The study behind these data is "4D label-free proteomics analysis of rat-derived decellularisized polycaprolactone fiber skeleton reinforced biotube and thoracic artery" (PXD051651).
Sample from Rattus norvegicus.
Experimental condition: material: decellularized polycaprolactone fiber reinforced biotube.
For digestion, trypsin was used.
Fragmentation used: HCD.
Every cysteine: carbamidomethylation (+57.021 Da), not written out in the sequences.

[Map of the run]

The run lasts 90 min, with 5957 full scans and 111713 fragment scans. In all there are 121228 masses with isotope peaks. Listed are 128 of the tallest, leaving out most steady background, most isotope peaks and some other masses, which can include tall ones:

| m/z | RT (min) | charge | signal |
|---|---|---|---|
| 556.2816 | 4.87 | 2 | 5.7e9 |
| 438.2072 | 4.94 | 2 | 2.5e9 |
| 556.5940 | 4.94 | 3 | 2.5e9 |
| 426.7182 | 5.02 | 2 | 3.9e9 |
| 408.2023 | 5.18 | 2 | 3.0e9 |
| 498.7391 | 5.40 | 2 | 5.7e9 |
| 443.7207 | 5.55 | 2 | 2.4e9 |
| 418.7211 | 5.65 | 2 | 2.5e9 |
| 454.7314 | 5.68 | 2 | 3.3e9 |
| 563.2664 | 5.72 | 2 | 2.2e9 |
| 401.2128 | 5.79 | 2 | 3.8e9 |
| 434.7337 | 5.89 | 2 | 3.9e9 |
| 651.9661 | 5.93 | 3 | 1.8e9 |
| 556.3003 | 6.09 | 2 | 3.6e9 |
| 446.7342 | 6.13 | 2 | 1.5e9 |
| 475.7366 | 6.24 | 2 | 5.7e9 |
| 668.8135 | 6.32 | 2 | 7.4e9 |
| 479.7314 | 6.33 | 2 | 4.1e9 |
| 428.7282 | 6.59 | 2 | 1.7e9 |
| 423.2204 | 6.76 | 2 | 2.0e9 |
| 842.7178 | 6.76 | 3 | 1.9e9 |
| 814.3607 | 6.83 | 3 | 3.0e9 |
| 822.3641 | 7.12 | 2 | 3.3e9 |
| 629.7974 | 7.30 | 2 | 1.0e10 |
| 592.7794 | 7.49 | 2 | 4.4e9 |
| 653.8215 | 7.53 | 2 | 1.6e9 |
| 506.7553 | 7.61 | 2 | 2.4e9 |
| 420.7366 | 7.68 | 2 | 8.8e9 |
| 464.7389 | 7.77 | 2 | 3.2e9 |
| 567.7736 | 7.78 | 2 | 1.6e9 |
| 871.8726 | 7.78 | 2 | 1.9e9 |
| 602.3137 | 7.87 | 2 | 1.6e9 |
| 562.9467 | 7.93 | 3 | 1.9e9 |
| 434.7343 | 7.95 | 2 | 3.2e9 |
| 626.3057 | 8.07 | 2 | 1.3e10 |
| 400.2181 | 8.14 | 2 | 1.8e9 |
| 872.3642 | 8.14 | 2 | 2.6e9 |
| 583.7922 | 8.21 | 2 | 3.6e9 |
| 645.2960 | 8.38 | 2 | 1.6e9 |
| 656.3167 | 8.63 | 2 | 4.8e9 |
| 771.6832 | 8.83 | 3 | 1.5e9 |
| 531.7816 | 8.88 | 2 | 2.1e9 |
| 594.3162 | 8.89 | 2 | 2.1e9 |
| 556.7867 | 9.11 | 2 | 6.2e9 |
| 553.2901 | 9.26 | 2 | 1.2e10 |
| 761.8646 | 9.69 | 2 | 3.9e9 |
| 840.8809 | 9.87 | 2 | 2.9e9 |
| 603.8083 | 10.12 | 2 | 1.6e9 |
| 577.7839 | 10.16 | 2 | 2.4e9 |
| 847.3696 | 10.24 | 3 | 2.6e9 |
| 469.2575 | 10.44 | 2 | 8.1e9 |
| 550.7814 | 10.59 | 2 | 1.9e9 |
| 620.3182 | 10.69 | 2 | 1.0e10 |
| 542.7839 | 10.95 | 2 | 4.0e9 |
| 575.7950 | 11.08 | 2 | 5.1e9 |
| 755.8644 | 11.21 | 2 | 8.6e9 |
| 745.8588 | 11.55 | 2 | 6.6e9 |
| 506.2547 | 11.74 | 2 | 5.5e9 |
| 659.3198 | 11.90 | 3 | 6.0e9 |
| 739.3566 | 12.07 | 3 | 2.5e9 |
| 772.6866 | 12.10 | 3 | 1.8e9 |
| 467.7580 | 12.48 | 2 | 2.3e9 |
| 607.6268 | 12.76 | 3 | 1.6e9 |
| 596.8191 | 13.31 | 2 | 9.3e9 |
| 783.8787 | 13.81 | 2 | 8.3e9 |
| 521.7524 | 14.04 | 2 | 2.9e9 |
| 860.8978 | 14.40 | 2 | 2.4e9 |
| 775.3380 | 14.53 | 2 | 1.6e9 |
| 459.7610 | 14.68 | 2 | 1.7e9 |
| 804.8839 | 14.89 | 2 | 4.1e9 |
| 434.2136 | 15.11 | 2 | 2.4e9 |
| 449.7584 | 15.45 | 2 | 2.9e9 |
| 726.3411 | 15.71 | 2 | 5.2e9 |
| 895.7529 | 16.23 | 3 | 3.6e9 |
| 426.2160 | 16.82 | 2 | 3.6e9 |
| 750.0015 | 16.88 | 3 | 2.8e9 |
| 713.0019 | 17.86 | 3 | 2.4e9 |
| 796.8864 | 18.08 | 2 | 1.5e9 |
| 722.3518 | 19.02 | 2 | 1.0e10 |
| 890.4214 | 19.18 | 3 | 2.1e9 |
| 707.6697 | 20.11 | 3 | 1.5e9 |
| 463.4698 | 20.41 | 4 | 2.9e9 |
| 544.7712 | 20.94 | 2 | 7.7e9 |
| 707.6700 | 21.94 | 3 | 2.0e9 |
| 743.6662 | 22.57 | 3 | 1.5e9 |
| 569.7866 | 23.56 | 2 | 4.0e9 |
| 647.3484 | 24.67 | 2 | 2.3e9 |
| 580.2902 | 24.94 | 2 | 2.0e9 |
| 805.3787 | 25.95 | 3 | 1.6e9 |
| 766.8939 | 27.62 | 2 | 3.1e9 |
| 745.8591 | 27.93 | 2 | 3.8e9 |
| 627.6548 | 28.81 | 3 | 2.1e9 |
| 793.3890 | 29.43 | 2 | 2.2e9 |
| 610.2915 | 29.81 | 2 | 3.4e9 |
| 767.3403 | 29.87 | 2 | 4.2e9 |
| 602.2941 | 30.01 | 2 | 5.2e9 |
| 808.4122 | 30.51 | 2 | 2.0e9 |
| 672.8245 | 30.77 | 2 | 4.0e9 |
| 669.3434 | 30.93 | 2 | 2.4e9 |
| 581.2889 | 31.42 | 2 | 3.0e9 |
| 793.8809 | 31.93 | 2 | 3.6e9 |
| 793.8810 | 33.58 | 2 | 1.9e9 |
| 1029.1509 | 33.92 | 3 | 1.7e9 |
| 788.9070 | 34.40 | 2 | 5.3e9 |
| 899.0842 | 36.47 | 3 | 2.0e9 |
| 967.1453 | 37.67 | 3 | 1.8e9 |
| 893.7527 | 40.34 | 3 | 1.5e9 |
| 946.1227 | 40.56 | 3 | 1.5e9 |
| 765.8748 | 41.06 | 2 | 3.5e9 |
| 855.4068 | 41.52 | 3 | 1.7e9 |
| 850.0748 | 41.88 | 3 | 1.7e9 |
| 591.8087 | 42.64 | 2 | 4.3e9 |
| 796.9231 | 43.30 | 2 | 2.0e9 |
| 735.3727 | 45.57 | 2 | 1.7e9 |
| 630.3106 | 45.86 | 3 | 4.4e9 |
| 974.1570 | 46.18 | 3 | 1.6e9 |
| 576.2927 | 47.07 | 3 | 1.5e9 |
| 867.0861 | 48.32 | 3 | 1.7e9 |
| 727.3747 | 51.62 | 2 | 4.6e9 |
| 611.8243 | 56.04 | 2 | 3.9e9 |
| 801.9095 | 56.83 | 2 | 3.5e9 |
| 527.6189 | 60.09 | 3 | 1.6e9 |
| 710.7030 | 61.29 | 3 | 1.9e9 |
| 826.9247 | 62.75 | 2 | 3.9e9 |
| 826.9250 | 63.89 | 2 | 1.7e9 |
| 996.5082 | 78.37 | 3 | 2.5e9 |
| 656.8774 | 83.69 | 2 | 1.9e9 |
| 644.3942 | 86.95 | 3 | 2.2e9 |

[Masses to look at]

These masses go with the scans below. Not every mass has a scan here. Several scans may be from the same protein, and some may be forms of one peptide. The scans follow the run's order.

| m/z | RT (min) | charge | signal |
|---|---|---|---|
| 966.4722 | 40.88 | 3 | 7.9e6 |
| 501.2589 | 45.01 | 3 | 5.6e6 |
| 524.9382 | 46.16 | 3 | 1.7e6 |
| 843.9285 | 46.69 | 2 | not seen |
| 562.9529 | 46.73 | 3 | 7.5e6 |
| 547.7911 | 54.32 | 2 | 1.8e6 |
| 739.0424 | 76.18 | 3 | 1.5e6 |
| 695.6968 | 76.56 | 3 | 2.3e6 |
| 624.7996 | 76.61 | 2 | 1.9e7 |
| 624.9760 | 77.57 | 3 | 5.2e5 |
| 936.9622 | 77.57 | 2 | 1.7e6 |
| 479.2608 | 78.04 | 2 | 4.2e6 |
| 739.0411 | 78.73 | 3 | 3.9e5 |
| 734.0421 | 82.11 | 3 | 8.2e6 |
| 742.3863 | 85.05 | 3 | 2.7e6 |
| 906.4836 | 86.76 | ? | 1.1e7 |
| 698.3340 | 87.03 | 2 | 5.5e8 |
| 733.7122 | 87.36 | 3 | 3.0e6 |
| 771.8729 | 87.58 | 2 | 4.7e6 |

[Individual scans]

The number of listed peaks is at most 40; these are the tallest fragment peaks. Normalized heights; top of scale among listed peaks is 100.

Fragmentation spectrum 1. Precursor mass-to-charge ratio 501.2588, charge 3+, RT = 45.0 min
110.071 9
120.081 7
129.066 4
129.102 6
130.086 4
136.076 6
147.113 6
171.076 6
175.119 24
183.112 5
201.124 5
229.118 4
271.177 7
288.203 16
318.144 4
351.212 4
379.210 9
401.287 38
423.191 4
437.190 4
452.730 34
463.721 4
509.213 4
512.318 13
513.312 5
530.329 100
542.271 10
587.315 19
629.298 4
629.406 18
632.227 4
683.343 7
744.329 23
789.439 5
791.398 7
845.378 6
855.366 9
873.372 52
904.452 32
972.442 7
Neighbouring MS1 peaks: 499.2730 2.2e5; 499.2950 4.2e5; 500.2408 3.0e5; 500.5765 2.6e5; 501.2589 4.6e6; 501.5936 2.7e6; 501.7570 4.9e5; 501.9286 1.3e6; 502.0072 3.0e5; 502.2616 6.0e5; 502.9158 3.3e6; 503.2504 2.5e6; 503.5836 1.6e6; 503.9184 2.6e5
Annotation: 110.071 = immonium H; 129.066 = b2; 136.076 = immonium Y; 175.119 = y1; 201.124 = internal-EV-CO; 229.118 = internal-EV; 271.177 = y2-NH3; 288.203 = y2; 351.212 = a4; 379.210 = b4; 401.287 = y3; 437.190 = b8 2+; 512.318 = y4-H2O; 530.329 = y4; 542.271 = b5; 629.298 = b6; 744.329 = b7; 845.378 = a8; 855.366 = b8-H2O; 873.372 = b8; 972.442 = b9
Putative IDs:
#1 GALHYSDEVEIIR (99%)
From: Collagen alpha-1(VI) chain (Col6a1, D3ZUL3)

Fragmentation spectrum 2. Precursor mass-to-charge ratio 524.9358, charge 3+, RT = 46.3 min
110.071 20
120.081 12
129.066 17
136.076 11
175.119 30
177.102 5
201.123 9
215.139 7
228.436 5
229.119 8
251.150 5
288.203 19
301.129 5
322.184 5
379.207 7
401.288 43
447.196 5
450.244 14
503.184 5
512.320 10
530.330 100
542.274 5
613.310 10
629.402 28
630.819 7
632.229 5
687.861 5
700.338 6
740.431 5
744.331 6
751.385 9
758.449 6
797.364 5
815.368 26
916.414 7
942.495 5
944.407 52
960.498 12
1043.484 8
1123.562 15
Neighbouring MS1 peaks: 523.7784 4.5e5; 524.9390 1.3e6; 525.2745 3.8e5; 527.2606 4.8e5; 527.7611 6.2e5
Relative to scan 1, this peptide measures about 71.03 Da heavier. The peaks in common include scan 1's y1, y2, y3 and y4. Shifted by that mass: that scan's b4 to 450.244 (b5 here), b5 to 613.310 (b6 here), b6 to 700.338 (b7 here), b7 to 815.368 (b8 here), b8 to 944.407 (b9 here).
Annotation: 110.071 = immonium H; 129.066 = b2; 136.076 = immonium Y; 175.119 = y1; 201.123 = internal-EV-CO; 229.119 = internal-EV; 251.150 = internal-LH; 288.203 = y2; 301.129 = internal-HY; 379.207 = internal-GALH; 401.288 = y3; 450.244 = b5; 512.320 = y4-H2O; 530.330 = y4; 613.310 = b6; 629.402 = y5; 630.819 = y10 2+; 700.338 = b7; 740.431 = y6-H2O; 751.385 = y13 2+; 758.449 = y6; 797.364 = b8-H2O; 815.368 = b8; 916.414 = a9; 942.495 = y8-H2O; 944.407 = b9; 960.498 = y8; 1043.484 = b10; 1123.562 = y9
Putative IDs:
#1 AGALHYSDEVEIIR (99%)
From: Collagen alpha-1(VI) chain (Col6a1, D3ZUL3)

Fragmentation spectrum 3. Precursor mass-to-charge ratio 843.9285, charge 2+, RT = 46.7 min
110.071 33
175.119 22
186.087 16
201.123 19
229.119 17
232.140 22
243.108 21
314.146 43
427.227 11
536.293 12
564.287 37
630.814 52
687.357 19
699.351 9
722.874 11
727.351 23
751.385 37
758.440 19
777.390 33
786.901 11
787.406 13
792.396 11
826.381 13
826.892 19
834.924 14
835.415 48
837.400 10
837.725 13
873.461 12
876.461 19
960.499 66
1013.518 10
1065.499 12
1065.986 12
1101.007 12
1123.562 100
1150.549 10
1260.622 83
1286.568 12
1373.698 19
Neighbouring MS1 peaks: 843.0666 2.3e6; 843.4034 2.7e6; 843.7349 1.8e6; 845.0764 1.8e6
Against scan 2, the neutral mass is about 114.06 Da heavier. The peaks in common include that scan's y1, y6, y8, y9, y10 2+ and y13 2+. Moved by the same mass: that scan's b5 to 564.287 (b6 here), b6 to 727.351 (b7 here).
Annotation: 110.071 = immonium H; 175.119 = y1; 186.087 = b2; 201.123 = internal-EV-CO; 229.119 = internal-EV; 243.108 = b3; 314.146 = b4; 427.227 = b5; 536.293 = a6; 564.287 = b6; 630.814 = y10 2+; 687.357 = y11 2+; 699.351 = a7; 722.874 = y12 2+; 727.351 = b7; 751.385 = y13 2+; 758.440 = y6; 786.901 = y14 2+; 787.406 = y14 2+ isotope; 834.924 = precursor-H2O 2+; 835.415 = precursor-NH3 2+; 873.461 = y7; 960.499 = y8; 1123.562 = y9; 1260.622 = y10; 1286.568 = b12; 1373.698 = y11
Putative IDs:
#1 NAGALHYSDEVEIIR (99%)
From: Collagen alpha-1(VI) chain (Col6a1, D3ZUL3)

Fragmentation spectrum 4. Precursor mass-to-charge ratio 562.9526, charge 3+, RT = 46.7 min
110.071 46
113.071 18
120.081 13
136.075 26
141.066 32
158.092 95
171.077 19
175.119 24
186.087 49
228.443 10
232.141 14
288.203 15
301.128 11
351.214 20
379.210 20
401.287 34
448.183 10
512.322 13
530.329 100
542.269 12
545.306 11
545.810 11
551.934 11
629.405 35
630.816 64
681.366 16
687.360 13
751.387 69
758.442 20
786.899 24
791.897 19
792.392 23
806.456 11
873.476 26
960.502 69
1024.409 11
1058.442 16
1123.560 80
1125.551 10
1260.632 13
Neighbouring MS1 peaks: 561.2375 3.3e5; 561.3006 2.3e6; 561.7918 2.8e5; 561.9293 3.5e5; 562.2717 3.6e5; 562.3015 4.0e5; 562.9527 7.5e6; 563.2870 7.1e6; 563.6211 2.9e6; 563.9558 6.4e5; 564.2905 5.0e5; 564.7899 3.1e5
Same neutral mass as scan 3, in a different charge state and at about the same time. Shared peaks include scan 3's y7, y8, y9, y10, y10 2+, y11 2+, y13 2+ and y14 2+.
Annotation: 110.071 = immonium H; 136.075 = immonium Y; 158.092 = a2; 175.119 = y1; 186.087 = b2; 288.203 = y2; 301.128 = internal-HY; 379.210 = internal-GALH; 401.287 = y3; 512.322 = y4-H2O; 530.329 = y4; 629.405 = y5; 630.816 = y10 2+; 687.360 = y11 2+; 751.387 = y13 2+; 758.442 = y6; 786.899 = y14 2+; 873.476 = y7; 960.502 = y8; 1058.442 = b10; 1123.560 = y9; 1260.632 = y10
Putative IDs:
#1 NAGALHYSDEVEIIR (99%)
From: Collagen alpha-1(VI) chain (Col6a1, D3ZUL3)

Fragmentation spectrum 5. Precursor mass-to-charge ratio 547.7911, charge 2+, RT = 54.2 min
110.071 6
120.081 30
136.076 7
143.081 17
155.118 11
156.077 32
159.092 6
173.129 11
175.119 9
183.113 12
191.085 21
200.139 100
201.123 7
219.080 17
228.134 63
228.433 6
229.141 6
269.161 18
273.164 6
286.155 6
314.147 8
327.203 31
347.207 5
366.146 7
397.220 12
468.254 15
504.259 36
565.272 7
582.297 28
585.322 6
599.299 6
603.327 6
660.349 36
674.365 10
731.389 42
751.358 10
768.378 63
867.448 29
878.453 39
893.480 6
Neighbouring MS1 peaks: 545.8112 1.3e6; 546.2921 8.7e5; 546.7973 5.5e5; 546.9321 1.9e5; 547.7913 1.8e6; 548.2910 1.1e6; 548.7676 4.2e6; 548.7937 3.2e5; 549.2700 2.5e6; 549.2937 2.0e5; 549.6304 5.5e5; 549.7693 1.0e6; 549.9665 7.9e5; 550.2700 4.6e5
Annotation: 110.071 = immonium H; 156.077 = y1; 159.092 = immonium W; 200.139 = a2; 228.134 = b2; 269.161 = y2; 286.155 = internal-VW; 314.147 = internal-NAGA; 327.203 = b3; 397.220 = y4; 468.254 = y5; 565.272 = y6-NH3; 582.297 = y6; 751.358 = y7-NH3; 768.378 = y7; 867.448 = y8
Putative IDs:
#1 NLVWNAGALH (99%)
From: Collagen alpha-1(VI) chain (Col6a1, D3ZUL3)

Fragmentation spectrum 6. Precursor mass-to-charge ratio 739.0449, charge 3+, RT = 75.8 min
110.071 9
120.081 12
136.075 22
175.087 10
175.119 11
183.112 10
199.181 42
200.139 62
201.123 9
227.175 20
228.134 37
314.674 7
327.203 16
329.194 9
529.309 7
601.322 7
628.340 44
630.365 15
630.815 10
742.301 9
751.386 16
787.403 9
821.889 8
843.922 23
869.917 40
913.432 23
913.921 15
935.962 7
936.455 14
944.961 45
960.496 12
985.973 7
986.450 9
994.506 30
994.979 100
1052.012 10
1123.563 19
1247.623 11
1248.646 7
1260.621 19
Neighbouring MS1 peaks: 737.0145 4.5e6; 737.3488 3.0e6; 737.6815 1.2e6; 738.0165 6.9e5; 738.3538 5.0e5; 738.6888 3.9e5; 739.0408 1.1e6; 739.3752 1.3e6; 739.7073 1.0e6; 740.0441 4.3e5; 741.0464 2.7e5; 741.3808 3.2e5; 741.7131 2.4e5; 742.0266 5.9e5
Annotation: 110.071 = immonium H; 136.075 = immonium Y; 175.119 = y1; 199.181 = internal-II-CO; 200.139 = a2; 227.175 = internal-II; 228.134 = b2; 327.203 = b3; 630.815 = y10 2+; 751.386 = y13 2+; 843.922 = y15 2+; 935.962 = y16-H2O 2+; 936.455 = y16-NH3 2+; 944.961 = y16 2+; 960.496 = y8; 985.973 = y17-NH3 2+; 994.506 = y17 2+; 1123.563 = y9; 1260.621 = y10
Putative IDs:
#1 NLVW(ox)NAGALHYSDEVEIIR (40%)
From: Collagen alpha-1(VI) chain (Col6a1, D3ZUL3), if the peptide is right

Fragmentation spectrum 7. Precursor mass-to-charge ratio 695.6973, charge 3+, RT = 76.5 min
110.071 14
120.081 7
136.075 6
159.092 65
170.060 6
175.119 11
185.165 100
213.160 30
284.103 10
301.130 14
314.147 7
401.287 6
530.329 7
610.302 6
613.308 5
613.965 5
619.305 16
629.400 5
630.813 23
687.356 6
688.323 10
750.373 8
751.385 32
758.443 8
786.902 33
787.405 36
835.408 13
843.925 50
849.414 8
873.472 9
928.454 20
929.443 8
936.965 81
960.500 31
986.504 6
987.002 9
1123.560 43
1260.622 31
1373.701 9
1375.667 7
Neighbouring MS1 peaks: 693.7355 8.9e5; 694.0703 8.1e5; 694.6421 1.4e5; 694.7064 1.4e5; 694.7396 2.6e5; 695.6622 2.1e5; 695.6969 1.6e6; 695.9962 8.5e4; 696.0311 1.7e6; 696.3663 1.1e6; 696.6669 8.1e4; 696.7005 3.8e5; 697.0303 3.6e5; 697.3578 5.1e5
Compared with scan 3, the neutral mass is about 398.23 Da heavier. Recurring here: that scan's y8, y9, y10, y10 2+, y11, y11 2+, y13 2+ and y14 2+.
Annotation: 110.071 = immonium H; 136.075 = immonium Y; 159.092 = immonium W; 175.119 = y1; 185.165 = a2; 213.160 = b2; 301.130 = internal-WN; 314.147 = internal-NAGA; 401.287 = y3; 530.329 = y4; 629.400 = y5; 630.813 = y10 2+; 687.356 = y11 2+; 751.385 = y13 2+; 758.443 = y6; 786.902 = y14 2+; 787.405 = y14 2+ isotope; 835.408 = y15-NH3 2+; 843.925 = y15 2+; 873.472 = y7; 928.454 = y16-NH3 2+; 936.965 = y16 2+; 960.500 = y8; 986.504 = y17 2+; 987.002 = y17 2+ isotope; 1123.560 = y9; 1260.622 = y10; 1373.701 = y11
Putative IDs:
#1 LVWNAGALHYSDEVEIIR (99%)
From: Collagen alpha-1(VI) chain (Col6a1, D3ZUL3)

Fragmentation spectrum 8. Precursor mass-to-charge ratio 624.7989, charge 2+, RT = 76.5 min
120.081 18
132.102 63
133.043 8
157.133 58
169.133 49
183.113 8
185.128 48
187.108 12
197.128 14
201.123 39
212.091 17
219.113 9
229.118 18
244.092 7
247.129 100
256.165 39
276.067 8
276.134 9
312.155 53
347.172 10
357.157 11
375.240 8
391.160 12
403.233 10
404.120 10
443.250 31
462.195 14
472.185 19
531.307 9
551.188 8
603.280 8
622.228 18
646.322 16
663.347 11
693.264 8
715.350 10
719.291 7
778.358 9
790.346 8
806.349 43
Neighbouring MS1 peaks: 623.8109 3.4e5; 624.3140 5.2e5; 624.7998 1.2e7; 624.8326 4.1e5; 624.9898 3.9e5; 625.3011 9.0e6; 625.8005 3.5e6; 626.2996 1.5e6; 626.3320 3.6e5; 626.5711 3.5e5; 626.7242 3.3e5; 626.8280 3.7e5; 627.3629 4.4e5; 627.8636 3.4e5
Annotation: 120.081 = immonium F; 132.102 = y1; 133.043 = immonium C(cam); 157.133 = a2; 169.133 = internal-PV-CO; 185.128 = b2; 197.128 = internal-PV; 219.113 = internal-AF; 229.118 = y2-H2O; 244.092 = internal-QD; 247.129 = y2; 256.165 = b3; 276.067 = internal-DC; 276.134 = internal-FQ; 312.155 = internal-PVD; 347.172 = internal-AFQ; 357.157 = internal-CPV; 375.240 = a4; 391.160 = internal-FQD; 403.233 = b4; 404.120 = internal-QDC; 443.250 = y4; 462.195 = internal-AFQD; 472.185 = internal-DCPV; 551.188 = internal-FQDC; 603.280 = y5; 646.322 = b6; 778.358 = a7; 806.349 = b7
Putative IDs:
#1 AIAFQDCPVDL (99%)
From: Collagen alpha-1(VI) chain (Col6a1, D3ZUL3)

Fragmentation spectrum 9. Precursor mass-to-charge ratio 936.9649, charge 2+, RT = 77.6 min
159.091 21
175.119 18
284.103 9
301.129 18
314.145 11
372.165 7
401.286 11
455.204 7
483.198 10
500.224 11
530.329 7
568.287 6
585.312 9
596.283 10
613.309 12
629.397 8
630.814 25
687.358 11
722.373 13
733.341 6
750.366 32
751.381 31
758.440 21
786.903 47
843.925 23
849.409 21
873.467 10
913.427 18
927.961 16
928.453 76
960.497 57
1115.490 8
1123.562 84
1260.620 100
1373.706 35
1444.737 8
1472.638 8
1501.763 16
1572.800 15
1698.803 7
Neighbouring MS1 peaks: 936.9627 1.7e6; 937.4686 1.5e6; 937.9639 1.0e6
Against scan 3, this peptide measures about 186.07 Da heavier. Shared peaks include scan 3's y8, y9, y10, y10 2+, y11, y11 2+, y13 2+ and y14 2+. Shifted by that mass: scan 3's b2 to 372.165 (b3 here), b4 to 500.224 (b5 here), b5 to 613.309 (b6 here), b6 to 750.366 (b7 here), b7 to 913.427 (b8 here).
Annotation: 159.091 = immonium W; 175.119 = y1; 284.103 = b2-NH3; 301.129 = b2; 314.145 = internal-NAGA; 372.165 = b3; 401.286 = y3; 483.198 = b5-NH3; 500.224 = b5; 530.329 = y4; 585.312 = a6; 596.283 = b6-NH3; 613.309 = b6; 629.397 = y5; 630.814 = y10 2+; 687.358 = y11 2+; 722.373 = a7; 733.341 = b7-NH3; 750.366 = b7; 751.381 = y13 2+; 758.440 = y6; 786.903 = y14 2+; 843.925 = y15 2+; 873.467 = y7; 913.427 = b8; 927.961 = precursor-H2O 2+; 928.453 = precursor-NH3 2+; 960.497 = y8; 1115.490 = b10; 1123.562 = y9; 1260.620 = y10; 1373.706 = y11; 1444.737 = y12; 1472.638 = b13; 1501.763 = y13; 1572.800 = y14; 1698.803 = b15
Putative IDs:
#1 WNAGALHYSDEVEIIR (99%)
From: Collagen alpha-1(VI) chain (Col6a1, D3ZUL3)

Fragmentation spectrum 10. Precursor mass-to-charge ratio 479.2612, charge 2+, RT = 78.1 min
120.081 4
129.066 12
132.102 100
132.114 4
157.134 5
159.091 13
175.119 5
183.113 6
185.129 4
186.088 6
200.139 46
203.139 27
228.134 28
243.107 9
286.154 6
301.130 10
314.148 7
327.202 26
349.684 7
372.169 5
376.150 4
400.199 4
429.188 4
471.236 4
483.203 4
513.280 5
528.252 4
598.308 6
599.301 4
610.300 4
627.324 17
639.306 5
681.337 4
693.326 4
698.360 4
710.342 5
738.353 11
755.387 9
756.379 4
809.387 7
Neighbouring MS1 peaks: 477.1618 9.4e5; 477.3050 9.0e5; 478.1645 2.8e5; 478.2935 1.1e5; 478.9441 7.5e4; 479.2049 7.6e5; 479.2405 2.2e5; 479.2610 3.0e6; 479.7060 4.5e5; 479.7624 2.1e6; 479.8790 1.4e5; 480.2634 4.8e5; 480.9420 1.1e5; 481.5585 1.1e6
Compared with scan 5, the neutral mass is about 137.06 Da lighter. Shared peaks include that scan's b2 and b3. Shifted by that mass: scan 5's y2 to 132.102 (y1 here).
Annotation: 129.066 = internal-AG; 132.102 = y1; 159.091 = immonium W; 185.129 = y2-H2O; 186.088 = internal-NA; 200.139 = a2; 203.139 = y2; 228.134 = b2; 243.107 = internal-NAG; 286.154 = internal-VW; 301.130 = internal-WN; 327.202 = b3; 372.169 = internal-WNA; 400.199 = internal-VWN; 429.188 = internal-WNAG; 471.236 = internal-VWNA; 513.280 = b4; 610.300 = b5-NH3; 627.324 = b5; 681.337 = b6-NH3; 698.360 = b6; 738.353 = b7-NH3; 755.387 = b7; 809.387 = b8-NH3
Putative IDs:
#1 NLVWNAGAL (99%)
From: Collagen alpha-1(VI) chain (Col6a1, D3ZUL3)

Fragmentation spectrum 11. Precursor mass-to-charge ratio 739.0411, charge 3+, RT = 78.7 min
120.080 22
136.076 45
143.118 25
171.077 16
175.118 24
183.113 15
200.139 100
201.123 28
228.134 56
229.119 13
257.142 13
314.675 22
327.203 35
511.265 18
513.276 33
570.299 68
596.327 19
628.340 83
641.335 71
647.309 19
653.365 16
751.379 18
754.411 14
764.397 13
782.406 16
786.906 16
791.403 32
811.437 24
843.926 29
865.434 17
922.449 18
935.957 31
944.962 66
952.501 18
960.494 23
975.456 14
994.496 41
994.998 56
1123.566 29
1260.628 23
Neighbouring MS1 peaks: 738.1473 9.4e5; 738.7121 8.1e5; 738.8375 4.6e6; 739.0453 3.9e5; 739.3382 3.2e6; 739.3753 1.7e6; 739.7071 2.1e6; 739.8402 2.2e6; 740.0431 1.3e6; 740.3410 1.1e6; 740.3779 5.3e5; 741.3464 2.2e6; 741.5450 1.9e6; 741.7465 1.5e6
Annotation: no assignments
Putative IDs: no reliable match

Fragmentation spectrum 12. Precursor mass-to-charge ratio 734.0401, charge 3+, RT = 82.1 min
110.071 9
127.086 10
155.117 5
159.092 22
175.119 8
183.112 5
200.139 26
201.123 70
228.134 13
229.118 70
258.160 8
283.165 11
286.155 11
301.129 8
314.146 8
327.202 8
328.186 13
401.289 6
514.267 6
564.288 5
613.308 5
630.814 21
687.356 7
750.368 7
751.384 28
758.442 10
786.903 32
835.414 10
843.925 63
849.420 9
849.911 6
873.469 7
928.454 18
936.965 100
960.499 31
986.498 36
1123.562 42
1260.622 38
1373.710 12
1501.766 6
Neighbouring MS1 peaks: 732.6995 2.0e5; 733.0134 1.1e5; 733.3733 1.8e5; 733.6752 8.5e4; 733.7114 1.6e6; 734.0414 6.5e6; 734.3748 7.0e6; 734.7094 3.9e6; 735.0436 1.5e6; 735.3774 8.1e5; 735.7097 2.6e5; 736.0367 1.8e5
Compared with scan 7, this peptide measures about 115.03 Da heavier. Recurring here: that scan's y10 2+, y11, y11 2+, y13 2+, y14 2+, y15 2+, y16 2+ and y17 2+. Moved by the same mass: scan 7's b2 to 328.186 (b3 here).
Annotation: 110.071 = immonium H; 159.092 = immonium W; 175.119 = y1; 201.123 = a2; 229.118 = b2; 258.160 = internal-VW-CO; 286.155 = internal-VW; 301.129 = internal-WN; 314.146 = internal-NAGA; 328.186 = b3; 401.289 = y3; 514.267 = b4; 630.814 = y10 2+; 687.356 = y11 2+; 751.384 = y13 2+; 758.442 = y6; 786.903 = y14 2+; 835.414 = y15-NH3 2+; 843.925 = y15 2+; 873.469 = y7; 928.454 = y16-NH3 2+; 936.965 = y16 2+; 960.499 = y8; 986.498 = y17 2+; 1123.562 = y9; 1260.622 = y10; 1373.710 = y11; 1501.766 = y13
Putative IDs:
#1 N(deam)LVWNAGALHYSDEVEIIR (95%)
From: Collagen alpha-1(VI) chain (Col6a1, D3ZUL3)

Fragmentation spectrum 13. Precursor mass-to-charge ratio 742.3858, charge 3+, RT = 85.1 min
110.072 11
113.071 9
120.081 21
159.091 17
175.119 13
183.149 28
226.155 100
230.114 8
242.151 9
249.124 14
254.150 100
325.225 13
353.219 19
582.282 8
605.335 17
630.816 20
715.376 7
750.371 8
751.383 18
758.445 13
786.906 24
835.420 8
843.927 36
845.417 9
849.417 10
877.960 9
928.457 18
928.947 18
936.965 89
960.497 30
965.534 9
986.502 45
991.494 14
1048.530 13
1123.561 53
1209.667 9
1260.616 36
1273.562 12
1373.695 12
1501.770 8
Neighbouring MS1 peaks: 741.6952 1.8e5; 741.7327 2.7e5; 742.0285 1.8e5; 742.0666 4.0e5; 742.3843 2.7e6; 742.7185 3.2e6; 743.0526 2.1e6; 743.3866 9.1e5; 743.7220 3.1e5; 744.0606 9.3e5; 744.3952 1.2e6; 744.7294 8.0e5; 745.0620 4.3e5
Relative to scan 12, this peptide measures about 25.04 Da heavier. Recurring here: that scan's y10 2+, y11, y13, y13 2+, y14 2+, y15 2+, y16 2+ and y17 2+. Shifted by that mass: that scan's b2 to 254.150, b3 to 353.219.
Annotation: 110.072 = immonium H; 113.071 = a1; 159.091 = immonium W; 175.119 = y1; 226.155 = a2; 242.151 = internal-GAL; 254.150 = b2; 325.225 = a3; 353.219 = b3; 630.816 = y10 2+; 751.383 = y13 2+; 758.445 = y6; 786.906 = y14 2+; 835.420 = b8-NH3; 843.927 = y15 2+; 928.457 = y16-NH3 2+; 936.965 = y16 2+; 960.497 = y8; 965.534 = b9; 986.502 = y17 2+; 1123.561 = y9; 1260.616 = y10; 1373.695 = y11; 1501.770 = y13
Putative IDs:
#1 (+26)-NLVWNAGALHYSDEVEIIR (70%)
From: Collagen alpha-1(VI) chain (Col6a1, D3ZUL3), if the peptide is right

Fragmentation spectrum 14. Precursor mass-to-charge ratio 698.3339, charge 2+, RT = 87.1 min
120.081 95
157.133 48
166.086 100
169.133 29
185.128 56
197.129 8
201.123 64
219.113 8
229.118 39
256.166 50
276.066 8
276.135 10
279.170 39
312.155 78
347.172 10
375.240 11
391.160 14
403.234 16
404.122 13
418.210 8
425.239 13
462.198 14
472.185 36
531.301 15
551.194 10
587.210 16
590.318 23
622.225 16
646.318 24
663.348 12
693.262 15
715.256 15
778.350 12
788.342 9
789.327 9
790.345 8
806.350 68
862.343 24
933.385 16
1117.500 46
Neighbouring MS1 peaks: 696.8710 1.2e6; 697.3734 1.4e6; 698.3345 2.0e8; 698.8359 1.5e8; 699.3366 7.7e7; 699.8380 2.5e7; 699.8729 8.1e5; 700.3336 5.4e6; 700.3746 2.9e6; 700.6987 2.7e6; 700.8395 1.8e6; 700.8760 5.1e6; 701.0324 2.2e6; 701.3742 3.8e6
Compared with scan 8, this peptide measures about 147.07 Da heavier. Shared peaks include that scan's b2, b3, b4, b6 and b7. Moved by the same mass: that scan's y1 to 279.170 (y2 here), y4 to 590.318 (y5 here).
Annotation: 120.081 = immonium F; 157.133 = a2; 166.086 = y1; 169.133 = internal-PV-CO; 185.128 = b2; 197.129 = internal-PV; 201.123 = internal-DL-CO; 219.113 = internal-AF; 229.118 = internal-DL; 256.166 = b3; 276.066 = internal-DC; 276.135 = internal-FQ; 279.170 = y2; 312.155 = internal-PVD; 347.172 = internal-AFQ; 375.240 = a4; 391.160 = internal-FQD; 403.234 = b4; 404.122 = internal-QDC; 425.239 = internal-PVDL; 462.198 = internal-AFQD; 472.185 = internal-DCPV; 551.194 = internal-FQDC; 590.318 = y5; 646.318 = b6; 778.350 = a7; 788.342 = b7-H2O; 789.327 = b7-NH3; 806.350 = b7; 1117.500 = b10
Putative IDs:
#1 AIAFQDCPVDLF (99%)
From: Collagen alpha-1(VI) chain (Col6a1, D3ZUL3)

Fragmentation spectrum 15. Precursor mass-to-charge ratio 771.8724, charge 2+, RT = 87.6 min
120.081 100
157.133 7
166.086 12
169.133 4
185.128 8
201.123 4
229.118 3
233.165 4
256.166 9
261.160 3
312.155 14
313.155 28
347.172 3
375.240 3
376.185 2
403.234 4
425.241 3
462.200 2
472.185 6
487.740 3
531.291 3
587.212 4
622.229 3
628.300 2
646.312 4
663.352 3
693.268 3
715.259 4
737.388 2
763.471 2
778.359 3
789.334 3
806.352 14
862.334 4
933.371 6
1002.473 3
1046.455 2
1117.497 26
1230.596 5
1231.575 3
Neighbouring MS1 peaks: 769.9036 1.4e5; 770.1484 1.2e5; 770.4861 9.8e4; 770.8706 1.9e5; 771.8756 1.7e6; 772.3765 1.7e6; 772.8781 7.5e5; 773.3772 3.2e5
Against scan 14, this peptide measures about 147.08 Da heavier. Shared peaks include that scan's b2, b3, b4, b6, b7, b10 and y1. Moved by the same mass: that scan's y5 to 737.388 (y6 here).
Annotation: 120.081 = immonium F; 157.133 = a2; 166.086 = y1; 185.128 = b2; 201.123 = internal-DL-CO; 229.118 = internal-DL; 233.165 = internal-LF-CO; 256.166 = b3; 261.160 = internal-LF; 312.155 = internal-PVD; 313.155 = y2; 347.172 = internal-AFQ; 375.240 = a4; 376.185 = internal-DLF; 403.234 = b4; 425.241 = internal-PVDL; 462.200 = internal-AFQD; 472.185 = internal-DCPV; 531.291 = b5; 646.312 = b6; 737.388 = y6; 778.359 = a7; 806.352 = b7; 1002.473 = b9; 1117.497 = b10; 1230.596 = b11
Putative IDs:
#1 AIAFQDCPVDLFF (90%)
From: Collagen alpha-1(VI) chain (Col6a1, D3ZUL3)

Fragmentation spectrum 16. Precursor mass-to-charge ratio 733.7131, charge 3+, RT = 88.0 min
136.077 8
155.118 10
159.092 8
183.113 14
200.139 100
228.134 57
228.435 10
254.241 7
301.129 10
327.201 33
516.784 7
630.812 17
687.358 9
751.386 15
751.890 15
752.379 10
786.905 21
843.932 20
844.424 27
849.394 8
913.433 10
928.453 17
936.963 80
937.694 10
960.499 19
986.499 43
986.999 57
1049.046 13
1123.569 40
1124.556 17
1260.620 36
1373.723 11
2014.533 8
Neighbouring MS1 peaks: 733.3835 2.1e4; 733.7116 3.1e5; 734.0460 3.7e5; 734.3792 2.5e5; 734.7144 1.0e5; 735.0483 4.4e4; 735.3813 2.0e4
Against scan 12, this peptide measures about 0.98 Da lighter. Shared peaks include that scan's y10 2+, y11, y11 2+, y13 2+, y14 2+, y15 2+, y16 2+ and y17 2+. Shifted by that mass: that scan's b2 to 228.134, b3 to 327.201.
Annotation: 136.077 = immonium Y; 159.092 = immonium W; 200.139 = a2; 228.134 = b2; 301.129 = internal-WN; 327.201 = b3; 630.812 = y10 2+; 687.358 = y11 2+; 751.386 = y13 2+; 751.890 = y13 2+ isotope; 786.905 = y14 2+; 843.932 = y15 2+; 928.453 = y16-NH3 2+; 936.963 = y16 2+; 960.499 = y8; 986.499 = y17 2+; 986.999 = y17 2+ isotope; 1123.569 = y9; 1260.620 = y10; 1373.723 = y11
Putative IDs:
#1 NLVWNAGALHYSDEVEIIR (99%)
From: Collagen alpha-1(VI) chain (Col6a1, D3ZUL3)

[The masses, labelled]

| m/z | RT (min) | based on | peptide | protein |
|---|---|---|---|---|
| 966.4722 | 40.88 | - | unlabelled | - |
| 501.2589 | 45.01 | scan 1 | GALHYSDEVEIIR | Col6a1 |
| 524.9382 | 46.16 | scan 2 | AGALHYSDEVEIIR | Col6a1 |
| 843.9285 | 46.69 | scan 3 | NAGALHYSDEVEIIR | Col6a1 |
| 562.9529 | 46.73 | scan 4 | NAGALHYSDEVEIIR | Col6a1 |
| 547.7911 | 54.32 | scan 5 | NLVWNAGALH | Col6a1 |
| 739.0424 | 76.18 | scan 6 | NLVW(ox)NAGALHYSDEVEIIR (only a guess) | Col6a1, if the peptide is right |
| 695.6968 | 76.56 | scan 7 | LVWNAGALHYSDEVEIIR | Col6a1 |
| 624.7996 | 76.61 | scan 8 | AIAFQDCPVDL | Col6a1 |
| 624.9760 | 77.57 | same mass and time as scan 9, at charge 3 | WNAGALHYSDEVEIIR | Col6a1 |
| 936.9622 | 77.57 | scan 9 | WNAGALHYSDEVEIIR | Col6a1 |
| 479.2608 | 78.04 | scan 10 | NLVWNAGAL | Col6a1 |
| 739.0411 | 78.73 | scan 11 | unlabelled | - |
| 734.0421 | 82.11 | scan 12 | N(deam)LVWNAGALHYSDEVEIIR | Col6a1 |
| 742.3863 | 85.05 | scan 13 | (+26)-NLVWNAGALHYSDEVEIIR (uncertain) | Col6a1, if the peptide is right |
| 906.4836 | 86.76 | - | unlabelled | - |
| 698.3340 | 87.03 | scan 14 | AIAFQDCPVDLF | Col6a1 |
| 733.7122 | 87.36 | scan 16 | NLVWNAGALHYSDEVEIIR | Col6a1 |
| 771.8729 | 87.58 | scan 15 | AIAFQDCPVDLFF | Col6a1 |

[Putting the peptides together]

- Scans 1, 2, 3, 4, 5, 7, 8, 9, 10, 12, 14, 15 and 16: 11 peptides of Collagen alpha-1(VI) chain (Col6a1, D3ZUL3). These scans cover residues 36-48 and 91-109 of its 1034 residues. Scans 6 and 13 may belong here too.